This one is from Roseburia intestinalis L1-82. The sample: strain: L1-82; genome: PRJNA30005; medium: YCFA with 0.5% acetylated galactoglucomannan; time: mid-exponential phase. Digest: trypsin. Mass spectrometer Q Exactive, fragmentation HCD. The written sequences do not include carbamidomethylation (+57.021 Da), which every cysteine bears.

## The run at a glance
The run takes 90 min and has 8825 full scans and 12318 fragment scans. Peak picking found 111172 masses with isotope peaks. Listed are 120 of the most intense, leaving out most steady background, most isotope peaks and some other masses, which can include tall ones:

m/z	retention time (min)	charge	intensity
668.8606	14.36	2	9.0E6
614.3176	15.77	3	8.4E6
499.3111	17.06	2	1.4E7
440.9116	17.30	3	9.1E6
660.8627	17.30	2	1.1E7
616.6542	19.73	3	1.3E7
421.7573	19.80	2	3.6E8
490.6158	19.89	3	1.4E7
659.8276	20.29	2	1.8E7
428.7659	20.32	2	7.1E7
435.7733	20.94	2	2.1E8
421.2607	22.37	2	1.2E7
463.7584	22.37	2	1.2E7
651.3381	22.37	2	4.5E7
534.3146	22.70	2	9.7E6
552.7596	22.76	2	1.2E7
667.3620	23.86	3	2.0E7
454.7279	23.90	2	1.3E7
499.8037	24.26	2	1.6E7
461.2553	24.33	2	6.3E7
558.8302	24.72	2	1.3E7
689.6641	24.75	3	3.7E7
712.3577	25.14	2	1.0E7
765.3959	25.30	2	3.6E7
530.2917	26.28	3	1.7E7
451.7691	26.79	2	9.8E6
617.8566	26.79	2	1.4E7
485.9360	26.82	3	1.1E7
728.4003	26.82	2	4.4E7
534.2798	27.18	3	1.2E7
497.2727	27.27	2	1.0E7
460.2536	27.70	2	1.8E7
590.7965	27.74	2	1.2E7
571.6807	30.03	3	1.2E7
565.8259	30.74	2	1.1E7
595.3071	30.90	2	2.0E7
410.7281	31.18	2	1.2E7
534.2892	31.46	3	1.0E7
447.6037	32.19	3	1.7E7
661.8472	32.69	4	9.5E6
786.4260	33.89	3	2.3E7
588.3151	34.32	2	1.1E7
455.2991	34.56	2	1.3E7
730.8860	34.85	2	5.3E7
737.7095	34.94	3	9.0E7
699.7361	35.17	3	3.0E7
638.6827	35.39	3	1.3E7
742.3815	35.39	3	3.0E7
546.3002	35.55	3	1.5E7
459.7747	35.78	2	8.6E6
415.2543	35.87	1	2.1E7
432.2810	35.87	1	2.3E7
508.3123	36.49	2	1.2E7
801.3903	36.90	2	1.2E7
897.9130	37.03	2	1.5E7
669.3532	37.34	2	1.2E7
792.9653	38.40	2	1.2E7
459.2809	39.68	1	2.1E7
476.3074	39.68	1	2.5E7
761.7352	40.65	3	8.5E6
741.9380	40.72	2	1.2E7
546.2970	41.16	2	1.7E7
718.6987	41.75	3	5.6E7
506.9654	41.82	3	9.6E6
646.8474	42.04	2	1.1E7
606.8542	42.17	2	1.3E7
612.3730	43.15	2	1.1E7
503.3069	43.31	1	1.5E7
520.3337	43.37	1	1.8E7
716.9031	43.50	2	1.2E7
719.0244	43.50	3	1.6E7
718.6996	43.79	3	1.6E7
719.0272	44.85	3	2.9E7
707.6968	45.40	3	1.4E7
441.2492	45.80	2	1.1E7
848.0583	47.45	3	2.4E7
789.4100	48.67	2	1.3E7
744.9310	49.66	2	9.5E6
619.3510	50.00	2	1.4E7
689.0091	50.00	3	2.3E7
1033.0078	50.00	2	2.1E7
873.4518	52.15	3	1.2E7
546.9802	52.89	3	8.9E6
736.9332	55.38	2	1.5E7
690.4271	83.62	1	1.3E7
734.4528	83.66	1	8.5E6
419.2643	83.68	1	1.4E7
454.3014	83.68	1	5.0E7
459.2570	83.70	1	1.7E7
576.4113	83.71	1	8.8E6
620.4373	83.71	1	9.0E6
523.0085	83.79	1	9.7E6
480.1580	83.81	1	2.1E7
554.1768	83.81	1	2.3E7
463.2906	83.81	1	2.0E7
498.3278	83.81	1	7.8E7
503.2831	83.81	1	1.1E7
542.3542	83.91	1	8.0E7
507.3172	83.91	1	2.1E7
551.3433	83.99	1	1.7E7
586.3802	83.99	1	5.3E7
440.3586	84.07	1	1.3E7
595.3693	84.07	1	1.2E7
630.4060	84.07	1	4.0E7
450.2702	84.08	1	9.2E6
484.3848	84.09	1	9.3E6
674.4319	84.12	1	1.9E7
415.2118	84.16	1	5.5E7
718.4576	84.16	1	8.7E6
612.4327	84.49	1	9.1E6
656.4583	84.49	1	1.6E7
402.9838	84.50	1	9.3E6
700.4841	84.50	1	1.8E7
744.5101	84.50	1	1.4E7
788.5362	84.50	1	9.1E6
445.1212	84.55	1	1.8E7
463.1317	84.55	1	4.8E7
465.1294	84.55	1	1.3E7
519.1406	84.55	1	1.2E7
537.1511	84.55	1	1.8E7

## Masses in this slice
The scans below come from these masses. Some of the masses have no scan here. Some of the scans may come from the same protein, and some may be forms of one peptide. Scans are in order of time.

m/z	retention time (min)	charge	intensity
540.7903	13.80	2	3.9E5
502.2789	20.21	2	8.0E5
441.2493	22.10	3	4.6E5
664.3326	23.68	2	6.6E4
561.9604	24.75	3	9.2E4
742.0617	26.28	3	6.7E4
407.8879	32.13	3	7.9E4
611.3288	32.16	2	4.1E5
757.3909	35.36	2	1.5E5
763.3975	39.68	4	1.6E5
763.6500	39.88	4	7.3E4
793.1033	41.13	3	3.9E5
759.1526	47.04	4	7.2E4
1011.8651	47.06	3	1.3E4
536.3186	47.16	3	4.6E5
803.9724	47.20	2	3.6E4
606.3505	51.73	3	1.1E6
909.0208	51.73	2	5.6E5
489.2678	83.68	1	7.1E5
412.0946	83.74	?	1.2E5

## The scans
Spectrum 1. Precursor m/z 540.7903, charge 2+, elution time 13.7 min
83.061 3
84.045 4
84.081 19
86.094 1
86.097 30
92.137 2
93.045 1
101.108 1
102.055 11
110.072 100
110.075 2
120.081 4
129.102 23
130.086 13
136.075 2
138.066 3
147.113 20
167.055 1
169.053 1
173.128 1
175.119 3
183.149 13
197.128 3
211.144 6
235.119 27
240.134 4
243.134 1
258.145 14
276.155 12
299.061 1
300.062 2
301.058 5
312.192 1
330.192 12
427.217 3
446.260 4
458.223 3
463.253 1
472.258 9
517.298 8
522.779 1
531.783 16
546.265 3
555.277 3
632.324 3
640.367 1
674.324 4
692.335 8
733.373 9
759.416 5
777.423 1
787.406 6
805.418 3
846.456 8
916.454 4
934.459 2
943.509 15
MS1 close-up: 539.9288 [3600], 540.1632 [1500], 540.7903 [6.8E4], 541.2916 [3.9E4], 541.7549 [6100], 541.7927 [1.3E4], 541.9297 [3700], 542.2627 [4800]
Proposed peptides:
1) HPLTDAGIEK: confident
Source protein: Probable transaldolase (fsa, C7GDM0)
Ion assignments: Imm-E-H2O at 84.045, Imm-K-NH3 at 84.081, Imm-L/I at 86.097, Imm-K at 101.108, Imm-E at 102.055, Imm-H at 110.072, y1-H2O at 129.102, y1-NH3 at 130.086, y1 at 147.113, internal-PL-CO at 183.149, internal-PL at 211.144, b2 at 235.119, internal-IE at 243.134, y2-H2O at 258.145, y2 at 276.155, internal-PLT at 312.192, b3-H2O at 330.192, internal-PLTD at 427.217, y4 at 446.260, y9-H2O 2+ at 463.253, y9 2+ at 472.258, y5 at 517.298, parent-H2O 2+ at 531.783, b5-H2O at 546.265, internal-PLTDAG at 555.277, y6 at 632.324, b7-H2O at 674.324, b7 at 692.335, y7 at 733.373, a8 at 777.423, b8-H2O at 787.406, b8 at 805.418, y8 at 846.456, b9-H2O at 916.454, b9 at 934.459, y9 at 943.509

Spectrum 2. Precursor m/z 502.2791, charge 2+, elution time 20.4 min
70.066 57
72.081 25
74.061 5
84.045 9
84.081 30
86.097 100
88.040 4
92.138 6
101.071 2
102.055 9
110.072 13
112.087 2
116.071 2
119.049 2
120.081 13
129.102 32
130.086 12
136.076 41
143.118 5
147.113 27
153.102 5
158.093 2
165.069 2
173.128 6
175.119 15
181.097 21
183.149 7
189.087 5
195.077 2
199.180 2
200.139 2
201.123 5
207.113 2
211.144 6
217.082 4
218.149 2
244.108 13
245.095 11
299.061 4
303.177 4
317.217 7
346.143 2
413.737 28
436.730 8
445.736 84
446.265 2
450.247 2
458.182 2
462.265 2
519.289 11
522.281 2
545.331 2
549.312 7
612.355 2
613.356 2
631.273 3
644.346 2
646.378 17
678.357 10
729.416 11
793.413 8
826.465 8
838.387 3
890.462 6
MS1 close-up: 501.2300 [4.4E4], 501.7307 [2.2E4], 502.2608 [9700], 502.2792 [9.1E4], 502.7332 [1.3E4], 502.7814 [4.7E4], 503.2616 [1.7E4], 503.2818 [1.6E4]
Proposed peptides:
1) IPM[+15.9949]TVEGLK: confident
Source protein: Probable transaldolase (fsa, C7GDM0)
Ion assignments: Imm-P at 70.066, Imm-V at 72.081, Imm-T at 74.061, Imm-E-H2O at 84.045, Imm-K-NH3 at 84.081, Imm-L/I at 86.097, Imm-E at 102.055, y1-H2O at 129.102, y1-NH3 at 130.086, y1 at 147.113, internal-TV-CO at 173.128, a2 at 183.149, internal-TV at 201.123, b2 at 211.144, internal-PM[+15.9949] at 245.095, y3 at 317.217, internal-PM[+15.9949]T at 346.143, y8-CH4SO 2+ at 413.737, y8-H2O 2+ at 436.730, y8 2+ at 445.736, y4 at 446.265, y5 at 545.331, internal-PM[+15.9949]TVEG at 631.273, y6 at 646.378, y7-CH4SO at 729.416, y7 at 793.413, y8-CH4SO at 826.465, y8 at 890.462

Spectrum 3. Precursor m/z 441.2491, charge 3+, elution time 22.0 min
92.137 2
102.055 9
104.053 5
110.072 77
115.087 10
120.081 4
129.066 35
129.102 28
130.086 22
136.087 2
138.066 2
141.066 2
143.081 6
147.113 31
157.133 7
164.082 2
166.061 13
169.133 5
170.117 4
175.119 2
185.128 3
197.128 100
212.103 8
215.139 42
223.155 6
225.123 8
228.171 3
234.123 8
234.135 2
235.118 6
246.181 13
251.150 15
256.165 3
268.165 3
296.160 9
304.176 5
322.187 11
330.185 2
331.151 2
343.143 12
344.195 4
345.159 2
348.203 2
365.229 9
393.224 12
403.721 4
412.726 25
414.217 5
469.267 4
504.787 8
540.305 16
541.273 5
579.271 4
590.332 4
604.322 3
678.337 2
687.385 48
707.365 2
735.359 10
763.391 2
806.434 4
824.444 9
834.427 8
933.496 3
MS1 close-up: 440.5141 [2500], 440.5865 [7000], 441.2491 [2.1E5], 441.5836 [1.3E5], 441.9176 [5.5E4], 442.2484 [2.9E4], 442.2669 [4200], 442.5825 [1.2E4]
Proposed peptides:
1) EIAAIHPNMVVK: confident
Source protein: Probable transaldolase (fsa, C7GDM0)
Ion assignments: a1 at 102.055, Imm-M at 104.053, Imm-H at 110.072, internal-AA-CO at 115.087, y1-H2O at 129.102, y1-NH3 at 130.086, internal-AA at 143.081, y1 at 147.113, internal-IA-CO at 157.133, internal-IA at 185.128, internal-PN at 212.103, a2 at 215.139, internal-IH-CO at 223.155, b2-H2O at 225.123, y2-H2O at 228.171, internal-HP at 235.118, y2 at 246.181, internal-IH at 251.150, internal-IAA at 256.165, b3-H2O at 296.160, internal-AIH at 322.187, internal-MVV at 330.185, internal-PNM at 343.143, y6 2+ at 344.195, internal-NMV at 345.159, internal-IHP at 348.203, internal-AAIH at 393.224, y7 2+ at 412.726, y8 2+ at 469.267, y9 2+ at 504.787, y10 2+ at 540.305, y5 at 590.332, y6 at 687.385, y7 at 824.444

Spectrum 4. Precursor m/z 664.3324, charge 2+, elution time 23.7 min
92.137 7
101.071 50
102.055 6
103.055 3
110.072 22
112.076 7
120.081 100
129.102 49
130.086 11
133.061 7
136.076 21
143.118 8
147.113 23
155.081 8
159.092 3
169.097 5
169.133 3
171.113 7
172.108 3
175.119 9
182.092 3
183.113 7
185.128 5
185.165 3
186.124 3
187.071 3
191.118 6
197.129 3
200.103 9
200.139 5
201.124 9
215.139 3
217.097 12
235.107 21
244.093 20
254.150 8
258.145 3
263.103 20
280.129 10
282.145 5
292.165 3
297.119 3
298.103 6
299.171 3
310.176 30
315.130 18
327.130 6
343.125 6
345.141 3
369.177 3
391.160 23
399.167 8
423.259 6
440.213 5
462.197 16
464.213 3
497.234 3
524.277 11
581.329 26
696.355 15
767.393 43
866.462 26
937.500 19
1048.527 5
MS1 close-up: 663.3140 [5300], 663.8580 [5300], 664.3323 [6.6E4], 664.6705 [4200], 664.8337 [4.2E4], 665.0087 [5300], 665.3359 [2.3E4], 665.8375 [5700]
Proposed peptides:
1) FDQAVADGTIYK: confident
Source protein: ribose-phosphate diphosphokinase (prs, C7G8B8)
Ion assignments: Imm-Q at 101.071, Imm-F at 120.081, y1-H2O at 129.102, y1-NH3 at 130.086, Imm-Y at 136.076, internal-AV-CO at 143.118, y1 at 147.113, internal-AV at 171.113, internal-QA-CO at 172.108, internal-AD at 187.071, internal-TI-H2O at 197.129, internal-QA at 200.103, internal-TI at 215.139, a2 at 235.107, internal-DQ at 244.093, b2 at 263.103, y2-H2O at 292.165, internal-QAV at 299.171, y2 at 310.176, internal-DQA at 315.130, internal-ADGT at 345.141, b3 at 391.160, y3 at 423.259, b4 at 462.197, y10-H2O 2+ at 524.277, y5 at 581.329, y6 at 696.355, y7 at 767.393, y8 at 866.462, y9 at 937.500, y10-NH3 at 1048.527

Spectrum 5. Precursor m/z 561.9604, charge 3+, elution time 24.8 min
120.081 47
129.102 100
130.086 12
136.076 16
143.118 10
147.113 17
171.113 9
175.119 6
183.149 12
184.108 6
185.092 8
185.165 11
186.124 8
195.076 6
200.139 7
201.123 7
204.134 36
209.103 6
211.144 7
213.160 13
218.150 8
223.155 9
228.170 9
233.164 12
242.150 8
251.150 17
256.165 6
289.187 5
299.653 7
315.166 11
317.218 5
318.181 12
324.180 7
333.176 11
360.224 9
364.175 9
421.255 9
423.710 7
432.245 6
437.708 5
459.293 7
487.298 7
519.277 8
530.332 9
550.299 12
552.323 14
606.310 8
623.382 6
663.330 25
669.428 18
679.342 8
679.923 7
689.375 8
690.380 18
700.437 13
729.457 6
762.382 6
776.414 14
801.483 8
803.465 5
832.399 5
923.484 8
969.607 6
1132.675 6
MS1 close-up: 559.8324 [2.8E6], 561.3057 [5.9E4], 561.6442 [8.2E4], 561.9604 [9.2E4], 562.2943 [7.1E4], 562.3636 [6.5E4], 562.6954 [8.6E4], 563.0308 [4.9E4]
Proposed peptides:
1) NPIVAHEFLGSSVEGK: confident
Source protein: ribose-phosphate diphosphokinase (prs, C7G8B8)
Ion assignments: Imm-F at 120.081, y1-H2O at 129.102, y1-NH3 at 130.086, y1 at 147.113, a2 at 184.108, y2-H2O at 186.124, b2-NH3 at 195.076, y2 at 204.134, y3-H2O at 315.166, internal-FLG at 318.181, y3 at 333.176, y4 at 432.245, y5 at 519.277, y6 at 606.310, y7 at 663.330, y8 at 776.414, y9 at 923.484
Probable second peptide in the scan: HLAVEETTTGLAVAAAK/3 at m/z 561.31, with y2 at 218.150, b2 at 251.150, y3 at 289.187, y4 at 360.224, b4 at 421.255, y5 at 459.293, y6 at 530.332, b5 at 550.299, b6 at 679.342, y8 at 700.437, y9 at 801.483

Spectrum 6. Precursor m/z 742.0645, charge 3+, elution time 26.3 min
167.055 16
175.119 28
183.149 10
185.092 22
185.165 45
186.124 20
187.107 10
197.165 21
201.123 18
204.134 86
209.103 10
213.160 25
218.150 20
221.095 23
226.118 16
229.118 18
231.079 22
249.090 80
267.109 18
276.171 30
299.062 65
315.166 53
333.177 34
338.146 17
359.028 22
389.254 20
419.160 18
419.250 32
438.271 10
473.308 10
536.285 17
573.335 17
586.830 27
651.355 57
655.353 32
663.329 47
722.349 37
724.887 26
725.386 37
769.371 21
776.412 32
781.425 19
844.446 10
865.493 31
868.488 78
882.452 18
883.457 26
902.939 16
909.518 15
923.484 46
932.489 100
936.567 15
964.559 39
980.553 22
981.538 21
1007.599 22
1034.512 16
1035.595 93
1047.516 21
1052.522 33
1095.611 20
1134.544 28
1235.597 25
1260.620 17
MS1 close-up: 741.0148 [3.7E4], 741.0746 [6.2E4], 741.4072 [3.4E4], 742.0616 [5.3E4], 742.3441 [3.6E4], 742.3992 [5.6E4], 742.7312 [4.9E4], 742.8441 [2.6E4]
Relative to scan 5, the neutral mass is about 540.31 Da heavier. Shared peaks include that scan's y2, y3, y7, y8 and y9.
Proposed peptides:
1) IVDGRNPIVAHEFLGSSVEGK: confident
Source protein: ribose-phosphate diphosphokinase (prs, C7G8B8)
Ion assignments: a2 at 185.165, y2-H2O at 186.124, y2-NH3 at 187.107, internal-VE-CO at 201.123, y2 at 204.134, internal-AH at 209.103, b2 at 213.160, internal-VE at 229.118, internal-HE at 267.109, y3-H2O at 315.166, y3 at 333.177, internal-AHE at 338.146, b11 2+ at 586.830, b12 2+ at 651.355, b6 at 655.353, y7 at 663.329, b13 2+ at 724.887, b13 2+ isotope at 725.386, y8 at 776.412, b14 2+ at 781.425, b16-H2O 2+ at 844.446, b8 at 865.493, y9 at 923.484, a9 at 936.567, b9 at 964.559, a10 at 1007.599, y10-H2O at 1034.512, b10 at 1035.595, y10 at 1052.522, y12 at 1260.620
Probable second peptide in the scan: FKLQEGEKVWAAEHVVGVAK/3 at m/z 742.41, with y2 at 218.150, b2 at 276.171, b3 at 389.254, y5 at 473.308, y9 at 909.518, y10 at 980.553

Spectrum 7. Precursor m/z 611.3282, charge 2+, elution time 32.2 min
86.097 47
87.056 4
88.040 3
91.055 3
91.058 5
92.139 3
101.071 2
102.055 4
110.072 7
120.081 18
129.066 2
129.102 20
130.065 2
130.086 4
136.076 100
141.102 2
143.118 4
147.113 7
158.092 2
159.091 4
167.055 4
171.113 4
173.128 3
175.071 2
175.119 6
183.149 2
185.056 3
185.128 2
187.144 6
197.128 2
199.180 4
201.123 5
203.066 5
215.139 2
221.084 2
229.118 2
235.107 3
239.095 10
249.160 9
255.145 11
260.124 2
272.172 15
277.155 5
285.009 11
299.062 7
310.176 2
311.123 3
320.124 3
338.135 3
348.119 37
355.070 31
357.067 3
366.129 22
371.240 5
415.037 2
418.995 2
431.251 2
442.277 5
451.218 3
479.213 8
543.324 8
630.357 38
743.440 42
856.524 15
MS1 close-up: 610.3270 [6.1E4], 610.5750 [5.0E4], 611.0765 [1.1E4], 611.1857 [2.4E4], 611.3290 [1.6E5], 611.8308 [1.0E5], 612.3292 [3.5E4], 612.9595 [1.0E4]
Proposed peptides:
1) DSYIISTAVPR: confident
Source protein: ribose-phosphate diphosphokinase (prs, C7G8B8)
Ion assignments: Imm-L/I at 86.097, a1 at 88.040, Imm-Y at 136.076, internal-AV-CO at 143.118, y1-NH3 at 158.092, internal-AV at 171.113, internal-IS-CO at 173.128, a2 at 175.071, y1 at 175.119, b2-H2O at 185.056, internal-VP at 197.128, internal-IS at 201.123, b2 at 203.066, internal-YI-CO at 249.160, y2-NH3 at 255.145, internal-STA at 260.124, y2 at 272.172, internal-YI at 277.155, a3 at 338.135, b3-H2O at 348.119, b3 at 366.129, y3 at 371.240, y4 at 442.277, a4 at 451.218, b4 at 479.213, y5 at 543.324, y6 at 630.357, y7 at 743.440, y8 at 856.524

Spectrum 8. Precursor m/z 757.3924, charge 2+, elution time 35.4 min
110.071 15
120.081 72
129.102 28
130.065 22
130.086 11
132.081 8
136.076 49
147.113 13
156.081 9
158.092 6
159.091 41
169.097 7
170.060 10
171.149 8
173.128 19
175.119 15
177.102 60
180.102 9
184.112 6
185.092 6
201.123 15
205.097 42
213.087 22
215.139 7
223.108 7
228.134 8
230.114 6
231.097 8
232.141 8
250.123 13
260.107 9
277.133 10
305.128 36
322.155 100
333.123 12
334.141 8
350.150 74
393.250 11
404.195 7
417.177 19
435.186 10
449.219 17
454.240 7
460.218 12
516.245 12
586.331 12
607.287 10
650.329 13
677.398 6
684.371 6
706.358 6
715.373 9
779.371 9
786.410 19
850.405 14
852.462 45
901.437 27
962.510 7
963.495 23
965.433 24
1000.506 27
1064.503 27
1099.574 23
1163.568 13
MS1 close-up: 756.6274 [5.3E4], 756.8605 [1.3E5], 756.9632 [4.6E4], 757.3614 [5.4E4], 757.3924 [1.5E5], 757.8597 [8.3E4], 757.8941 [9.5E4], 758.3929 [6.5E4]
Proposed peptides:
1) GFETVQPAYQFVK: confident
Source protein: ribose-phosphate diphosphokinase (prs, C7G8B8)
Ion assignments: Imm-F at 120.081, y1-H2O at 129.102, y1-NH3 at 130.086, Imm-Y at 136.076, y1 at 147.113, a2 at 177.102, b2 at 205.097, b3 at 334.141, y3 at 393.250, b4-H2O at 417.177, b4 at 435.186, internal-QPAY at 460.218, b5-H2O at 516.245, internal-PAYQF at 607.287, y5 at 684.371, internal-PAYQFV at 706.358, y7 at 852.462, y8-NH3 at 963.495
Probable second peptide in the scan: WYVVDAEGM[+15.9949]TLGR/2 at m/z 756.86, with y1 at 175.119, y2 at 232.141, b2 at 350.150, b3 at 449.219, y6 at 650.329, y7 at 779.371, y8 at 850.405, y9 at 965.433, y10 at 1064.503, y11 at 1163.568

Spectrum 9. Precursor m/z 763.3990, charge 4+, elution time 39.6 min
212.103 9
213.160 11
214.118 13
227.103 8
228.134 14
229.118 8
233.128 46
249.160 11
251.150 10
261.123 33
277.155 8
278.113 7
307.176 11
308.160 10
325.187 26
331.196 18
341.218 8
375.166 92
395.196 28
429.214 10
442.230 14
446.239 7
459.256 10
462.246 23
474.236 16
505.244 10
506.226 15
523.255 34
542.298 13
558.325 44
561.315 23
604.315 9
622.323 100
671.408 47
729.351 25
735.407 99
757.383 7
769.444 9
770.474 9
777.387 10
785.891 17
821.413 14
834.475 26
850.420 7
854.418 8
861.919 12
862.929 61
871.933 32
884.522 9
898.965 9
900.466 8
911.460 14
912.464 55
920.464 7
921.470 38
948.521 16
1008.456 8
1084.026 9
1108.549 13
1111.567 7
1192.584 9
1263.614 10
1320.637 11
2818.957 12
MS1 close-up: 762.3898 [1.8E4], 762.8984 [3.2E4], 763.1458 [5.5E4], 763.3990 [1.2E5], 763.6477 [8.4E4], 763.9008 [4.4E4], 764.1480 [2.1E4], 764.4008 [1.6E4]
Proposed peptides:
1) NPIHVTDCALAGAHIATVPYNVIVQM[+15.9949]TK selected as M+1: confident
Source protein: Probable transaldolase (fsa, C7GDM0)
Ion assignments: b2 at 212.103, internal-VI at 213.160, internal-NV at 214.118, internal-VQ at 228.134, internal-PY-CO at 233.128, internal-IH at 251.150, internal-PY at 261.123, internal-YN at 278.113, b3-H2O at 307.176, b3-NH3 at 308.160, b3 at 325.187, y3-CH4SO at 331.196, internal-IVQ at 341.218, internal-PYN at 375.166, y3 at 395.196, y4-CH4SO at 459.256, b4 at 462.246, internal-VPYN at 474.236, y4-H2O at 505.244, y4-NH3 at 506.226, y4 at 523.255, y5-CH4SO at 558.325, b5 at 561.315, y5-H2O at 604.315, y5 at 622.323, y6-CH4SO at 671.408, b14 2+ at 729.351, y6 at 735.407, y7-CH4SO at 770.474, b7 at 777.387, b15 2+ at 785.891, b16 2+ at 821.413, y7 at 834.475, b17-H2O 2+ at 862.929, b17 2+ at 871.933, y8-CH4SO at 884.522, b18-H2O 2+ at 912.464, b18 2+ at 921.470, y8 at 948.521, b9 at 1008.456, b21 2+ at 1108.549, b11 at 1192.584, b13 at 1320.637

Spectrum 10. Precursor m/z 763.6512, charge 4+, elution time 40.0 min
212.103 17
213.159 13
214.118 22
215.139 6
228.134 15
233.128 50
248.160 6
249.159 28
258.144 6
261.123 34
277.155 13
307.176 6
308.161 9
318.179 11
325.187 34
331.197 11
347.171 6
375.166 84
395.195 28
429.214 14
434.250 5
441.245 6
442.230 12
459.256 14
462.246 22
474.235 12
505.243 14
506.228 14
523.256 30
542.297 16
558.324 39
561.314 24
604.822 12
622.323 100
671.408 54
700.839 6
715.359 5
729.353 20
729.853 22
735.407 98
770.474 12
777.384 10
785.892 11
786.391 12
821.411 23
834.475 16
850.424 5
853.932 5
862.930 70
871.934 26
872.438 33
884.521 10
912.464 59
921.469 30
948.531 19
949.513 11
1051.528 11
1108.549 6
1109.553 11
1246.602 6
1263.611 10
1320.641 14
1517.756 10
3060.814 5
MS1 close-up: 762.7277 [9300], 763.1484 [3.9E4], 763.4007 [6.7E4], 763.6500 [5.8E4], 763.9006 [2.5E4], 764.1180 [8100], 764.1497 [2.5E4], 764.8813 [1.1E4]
Proposed peptides:
1) NPIHVTDCALAGAHIATVPYNVIVQM[+15.9949]TK selected as M+2: confident
Source protein: Probable transaldolase (fsa, C7GDM0)
Ion assignments: b2 at 212.103, internal-VI at 213.159, internal-NV at 214.118, internal-VQ at 228.134, internal-PY-CO at 233.128, y2 at 248.160, internal-PY at 261.123, b3-H2O at 307.176, b3-NH3 at 308.161, b3 at 325.187, y3-CH4SO at 331.197, internal-PYN at 375.166, y3 at 395.195, a4 at 434.250, y4-CH4SO at 459.256, b4 at 462.246, internal-VPYN at 474.235, y4-H2O at 505.243, y4-NH3 at 506.228, y4 at 523.256, y5-CH4SO at 558.324, b5 at 561.314, y10 2+ at 604.822, y5 at 622.323, y6-CH4SO at 671.408, b14 2+ at 729.353, b14 2+ isotope at 729.853, y6 at 735.407, y7-CH4SO at 770.474, b7 at 777.384, b15 2+ at 785.892, b15 2+ isotope at 786.391, b16 2+ at 821.411, y7 at 834.475, b17-H2O 2+ at 862.930, b17 2+ at 871.934, b17 2+ isotope at 872.438, y8-CH4SO at 884.521, b18-H2O 2+ at 912.464, b18 2+ at 921.469, b20 2+ at 1051.528, b21 2+ at 1108.549, b13 at 1320.641

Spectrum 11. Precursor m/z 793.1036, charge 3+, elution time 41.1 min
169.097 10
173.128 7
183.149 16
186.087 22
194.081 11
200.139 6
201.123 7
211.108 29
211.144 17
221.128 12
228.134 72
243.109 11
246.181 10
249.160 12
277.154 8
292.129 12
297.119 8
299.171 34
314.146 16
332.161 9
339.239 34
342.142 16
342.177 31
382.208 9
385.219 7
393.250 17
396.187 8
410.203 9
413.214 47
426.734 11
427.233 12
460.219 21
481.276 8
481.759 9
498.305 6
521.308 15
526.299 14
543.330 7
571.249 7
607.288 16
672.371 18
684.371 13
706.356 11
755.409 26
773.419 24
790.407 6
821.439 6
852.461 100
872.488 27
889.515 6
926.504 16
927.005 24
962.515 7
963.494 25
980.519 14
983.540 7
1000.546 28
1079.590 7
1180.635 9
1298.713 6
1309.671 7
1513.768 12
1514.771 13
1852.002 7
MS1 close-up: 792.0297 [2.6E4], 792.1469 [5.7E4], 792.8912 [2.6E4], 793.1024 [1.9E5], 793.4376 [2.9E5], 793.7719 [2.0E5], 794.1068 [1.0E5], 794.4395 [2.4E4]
Compared with scan 8, this peptide measures about 863.52 Da heavier. Shared peaks include that scan's y3, y5 and y7. Moved by the same mass: that scan's b4 to 1298.713 (b12 here).
Proposed peptides:
1) VQNAIPLKGFETVQPAYQFVK: confident
Source protein: ribose-phosphate diphosphokinase (prs, C7G8B8)
Ion assignments: internal-PA at 169.097, internal-TV-CO at 173.128, internal-IP-CO at 183.149, internal-NA at 186.087, a2 at 200.139, internal-TV at 201.123, b2-NH3 at 211.108, internal-IP at 211.144, b2 at 228.134, internal-QN at 243.109, y2 at 246.181, internal-YQ at 292.129, internal-NAI at 299.171, internal-QNA at 314.146, internal-PAY at 332.161, internal-PLK at 339.239, b3 at 342.177, a4 at 385.219, y3 at 393.250, b4-NH3 at 396.187, b4 at 413.214, y7 2+ at 426.734, internal-QNAI at 427.233, internal-QPAY at 460.219, a5 at 498.305, y4 at 521.308, b5 at 526.299, internal-PLKGF at 543.330, internal-PAYQF at 607.288, internal-PLKGFE at 672.371, y5 at 684.371, internal-PAYQFV at 706.356, y6 at 755.409, y14 2+ at 821.439, y7 at 852.461, y16 2+ at 926.504, y16 2+ isotope at 927.005, y8-NH3 at 963.494, y8 at 980.519, y9 at 1079.590, y10 at 1180.635, b12 at 1298.713, y11 at 1309.671, y13 at 1513.768, y13 isotope at 1514.771, y16 at 1852.002

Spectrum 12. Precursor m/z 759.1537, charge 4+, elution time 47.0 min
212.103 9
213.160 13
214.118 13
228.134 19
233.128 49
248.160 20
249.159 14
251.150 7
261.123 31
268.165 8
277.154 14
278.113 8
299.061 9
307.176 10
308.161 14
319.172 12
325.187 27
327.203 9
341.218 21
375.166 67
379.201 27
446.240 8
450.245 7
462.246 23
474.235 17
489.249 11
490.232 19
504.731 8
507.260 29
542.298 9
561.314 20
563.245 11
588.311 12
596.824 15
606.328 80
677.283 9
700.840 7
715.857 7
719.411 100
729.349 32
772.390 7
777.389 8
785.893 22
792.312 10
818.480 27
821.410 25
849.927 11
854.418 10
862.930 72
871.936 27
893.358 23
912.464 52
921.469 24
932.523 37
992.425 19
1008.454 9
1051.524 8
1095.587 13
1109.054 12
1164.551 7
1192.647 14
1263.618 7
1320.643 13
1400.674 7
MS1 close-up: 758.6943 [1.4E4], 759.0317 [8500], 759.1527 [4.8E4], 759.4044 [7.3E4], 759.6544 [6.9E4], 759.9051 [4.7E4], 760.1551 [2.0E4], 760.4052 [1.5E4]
Proposed peptides:
1) NPIHVTDCALAGAHIATVPYNVIVQMTK: fairly confident
Source protein: Probable transaldolase (fsa, C7GDM0)
Ion assignments: b2 at 212.103, internal-VI at 213.160, internal-NV at 214.118, internal-VQ at 228.134, internal-PY-CO at 233.128, y2 at 248.160, internal-IH at 251.150, internal-PY at 261.123, internal-YN at 278.113, b3-H2O at 307.176, b3-NH3 at 308.161, b3 at 325.187, internal-NVI at 327.203, internal-IVQ at 341.218, internal-PYN at 375.166, y3 at 379.201, b4 at 462.246, internal-VPYN at 474.235, y4-H2O at 489.249, y4-NH3 at 490.232, b9 2+ at 504.731, y4 at 507.260, b5 at 561.314, y5-H2O at 588.311, y10 2+ at 596.824, y5 at 606.328, y6 at 719.411, b14 2+ at 729.349, b22 3+ at 772.390, b7 at 777.389, b15 2+ at 785.893, y7 at 818.480, b16 2+ at 821.410, b17-H2O 2+ at 862.930, b17 2+ at 871.936, b18-H2O 2+ at 912.464, b18 2+ at 921.469, y8 at 932.523, b9 at 1008.454, b20 2+ at 1051.524, y9 at 1095.587, y10 at 1192.647, b13 at 1320.643

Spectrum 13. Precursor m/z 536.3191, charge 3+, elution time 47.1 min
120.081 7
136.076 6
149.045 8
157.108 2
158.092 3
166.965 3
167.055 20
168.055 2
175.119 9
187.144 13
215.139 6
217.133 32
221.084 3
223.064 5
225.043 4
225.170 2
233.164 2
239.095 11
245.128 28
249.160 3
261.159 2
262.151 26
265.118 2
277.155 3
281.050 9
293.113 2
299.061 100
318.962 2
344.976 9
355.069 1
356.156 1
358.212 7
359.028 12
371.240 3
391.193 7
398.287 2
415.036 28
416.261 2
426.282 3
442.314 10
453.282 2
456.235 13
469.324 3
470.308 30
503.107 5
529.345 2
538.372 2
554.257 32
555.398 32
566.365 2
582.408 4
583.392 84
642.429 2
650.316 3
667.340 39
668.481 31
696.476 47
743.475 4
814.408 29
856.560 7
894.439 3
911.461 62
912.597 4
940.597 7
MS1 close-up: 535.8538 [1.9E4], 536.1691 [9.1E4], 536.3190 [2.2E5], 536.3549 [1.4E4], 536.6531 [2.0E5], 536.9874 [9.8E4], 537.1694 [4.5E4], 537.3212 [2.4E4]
Proposed peptides:
1) RITVIIPFLYESR: confident
Source protein: ribose-phosphate diphosphokinase (prs, C7G8B8)
Ion assignments: Imm-F at 120.081, Imm-Y at 136.076, y1-H2O at 157.108, y1-NH3 at 158.092, y1 at 175.119, internal-IT-CO at 187.144, internal-IT at 215.139, internal-PF-CO at 217.133, internal-FL-CO at 233.164, internal-PF at 245.128, internal-LY-CO at 249.160, internal-FL at 261.159, y2 at 262.151, internal-YE-CO at 265.118, internal-LY at 277.155, internal-YE at 293.113, internal-IPF at 358.212, b3 at 371.240, y3 at 391.193, a4 at 442.314, b4-NH3 at 453.282, y7 2+ at 456.235, b4 at 470.308, y4 at 554.257, a5 at 555.398, b5-NH3 at 566.365, b5 at 583.392, y5-NH3 at 650.316, y5 at 667.340, a6 at 668.481, b6 at 696.476, y6 at 814.408, y7-NH3 at 894.439, y7 at 911.461, a8 at 912.597, b8 at 940.597

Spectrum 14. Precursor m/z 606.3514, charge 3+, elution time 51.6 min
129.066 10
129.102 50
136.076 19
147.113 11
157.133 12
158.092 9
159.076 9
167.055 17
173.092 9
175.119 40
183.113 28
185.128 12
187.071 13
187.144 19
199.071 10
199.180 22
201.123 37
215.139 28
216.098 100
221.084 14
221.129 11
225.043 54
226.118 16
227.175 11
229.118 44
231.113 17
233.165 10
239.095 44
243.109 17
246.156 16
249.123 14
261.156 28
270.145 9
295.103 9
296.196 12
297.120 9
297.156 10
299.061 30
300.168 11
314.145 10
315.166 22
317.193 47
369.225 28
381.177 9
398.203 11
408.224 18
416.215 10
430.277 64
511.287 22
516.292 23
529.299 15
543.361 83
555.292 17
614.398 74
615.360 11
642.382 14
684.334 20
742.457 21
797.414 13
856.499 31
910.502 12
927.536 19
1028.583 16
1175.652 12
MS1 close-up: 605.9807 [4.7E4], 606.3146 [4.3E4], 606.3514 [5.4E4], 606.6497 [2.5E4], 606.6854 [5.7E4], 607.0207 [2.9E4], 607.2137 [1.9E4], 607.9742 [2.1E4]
Proposed peptides:
1) TNVTLIFTANQALLAAR: confident
Source protein: Probable transaldolase (fsa, C7GDM0)
Ion assignments: internal-AL-CO at 157.133, y1-NH3 at 158.092, internal-TA at 173.092, y1 at 175.119, internal-VT-H2O at 183.113, internal-AL at 185.128, internal-TL-CO at 187.144, b2-NH3 at 199.071, internal-LI-CO at 199.180, internal-VT at 201.123, internal-TL at 215.139, b2 at 216.098, internal-FT-CO at 221.129, internal-LI at 227.175, internal-FT-H2O at 231.113, internal-NQ at 243.109, y2 at 246.156, internal-FT at 249.123, b3-H2O at 297.156, y3-NH3 at 300.168, internal-ANQ at 314.145, b3 at 315.166, y3 at 317.193, b4-H2O at 398.203, b4 at 416.215, y4 at 430.277, b5-H2O at 511.287, b5 at 529.299, y5 at 543.361, y6 at 614.398, b6 at 642.382, y7 at 742.457, y8 at 856.499, y9-NH3 at 910.502, y9 at 927.536, y10 at 1028.583, y11 at 1175.652
Probable second peptide in the scan: LDAEGYKEIIEFFNK/3 at m/z 605.98, with y1 at 147.113, b2 at 229.118, y2 at 261.156, y3 at 408.224, y4 at 555.292, y5 at 684.334, y6 at 797.414

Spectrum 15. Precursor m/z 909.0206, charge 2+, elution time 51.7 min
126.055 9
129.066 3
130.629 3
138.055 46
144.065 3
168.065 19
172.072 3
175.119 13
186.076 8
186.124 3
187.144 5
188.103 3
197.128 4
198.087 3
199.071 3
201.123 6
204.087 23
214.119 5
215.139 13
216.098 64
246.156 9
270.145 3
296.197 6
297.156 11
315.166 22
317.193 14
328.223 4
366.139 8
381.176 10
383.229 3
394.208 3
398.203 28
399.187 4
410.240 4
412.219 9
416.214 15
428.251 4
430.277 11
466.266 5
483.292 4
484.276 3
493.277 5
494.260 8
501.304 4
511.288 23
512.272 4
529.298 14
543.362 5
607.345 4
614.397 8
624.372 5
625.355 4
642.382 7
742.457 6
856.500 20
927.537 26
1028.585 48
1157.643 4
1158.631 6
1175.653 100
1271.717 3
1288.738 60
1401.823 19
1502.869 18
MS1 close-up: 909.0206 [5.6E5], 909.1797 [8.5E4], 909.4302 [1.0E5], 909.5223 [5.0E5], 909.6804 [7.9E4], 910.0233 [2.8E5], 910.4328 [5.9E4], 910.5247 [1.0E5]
The same neutral mass as scan 14, at another charge and at about the same time. Shared peaks include scan 14's y4, y5, y6, y7, y8, y9, y10 and y11.
Proposed peptides:
1) TNVTLIFTANQALLAAR: confident
Source protein: Probable transaldolase (fsa, C7GDM0)
Ion assignments: y1 at 175.119, internal-NV-CO at 186.124, internal-TL-CO at 187.144, a2 at 188.103, internal-TL-H2O at 197.128, b2-H2O at 198.087, b2-NH3 at 199.071, internal-VT at 201.123, internal-NV at 214.119, internal-TL at 215.139, b2 at 216.098, y2 at 246.156, b3-H2O at 297.156, b3 at 315.166, y3 at 317.193, internal-TLI at 328.223, b4-H2O at 398.203, b4-NH3 at 399.187, b4 at 416.214, internal-NVTL at 428.251, y4 at 430.277, a5 at 501.304, b5-H2O at 511.288, b5-NH3 at 512.272, b5 at 529.298, y5 at 543.362, y6 at 614.397, b6-H2O at 624.372, b6-NH3 at 625.355, b6 at 642.382, y7 at 742.457, y8 at 856.500, y9 at 927.537, y10 at 1028.585, y11-H2O at 1157.643, y11-NH3 at 1158.631, y11 at 1175.653, y12-NH3 at 1271.717, y12 at 1288.738, y13 at 1401.823, y14 at 1502.869

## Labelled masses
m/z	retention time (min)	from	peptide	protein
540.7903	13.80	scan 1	HPLTDAGIEK	fsa
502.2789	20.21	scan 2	IPM[+15.9949]TVEGLK	fsa
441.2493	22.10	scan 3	EIAAIHPNMVVK	fsa
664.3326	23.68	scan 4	FDQAVADGTIYK	prs
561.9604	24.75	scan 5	NPIVAHEFLGSSVEGK	prs
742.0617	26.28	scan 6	IVDGRNPIVAHEFLGSSVEGK	prs
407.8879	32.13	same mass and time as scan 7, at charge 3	DSYIISTAVPR	prs
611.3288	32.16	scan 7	DSYIISTAVPR	prs
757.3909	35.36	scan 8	GFETVQPAYQFVK	prs
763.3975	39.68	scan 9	NPIHVTDCALAGAHIATVPYNVIVQM[+15.9949]TK selected as M+1	fsa
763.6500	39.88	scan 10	NPIHVTDCALAGAHIATVPYNVIVQM[+15.9949]TK selected as M+2	fsa
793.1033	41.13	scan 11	VQNAIPLKGFETVQPAYQFVK	prs
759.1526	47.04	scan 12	NPIHVTDCALAGAHIATVPYNVIVQMTK	fsa
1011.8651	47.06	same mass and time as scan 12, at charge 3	NPIHVTDCALAGAHIATVPYNVIVQMTK	fsa
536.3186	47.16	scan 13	RITVIIPFLYESR	prs
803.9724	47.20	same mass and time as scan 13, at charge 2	RITVIIPFLYESR	prs
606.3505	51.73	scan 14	TNVTLIFTANQALLAAR	fsa
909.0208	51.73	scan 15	TNVTLIFTANQALLAAR	fsa
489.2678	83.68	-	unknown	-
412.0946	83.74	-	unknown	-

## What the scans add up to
- Scans 1, 2, 3, 9, 10, 12, 14 and 15: 5 peptides of Probable transaldolase (fsa, C7GDM0). These scans cover residues 74-94, 106-122 and 169-206 of its 217 residues.
- Scans 4, 5, 6, 7, 8, 11 and 13: 7 peptides of ribose-phosphate diphosphokinase (prs, C7G8B8). These scans cover residues 58-68, 131-143, 180-200, 252-272 and 318-329 of its 392 residues.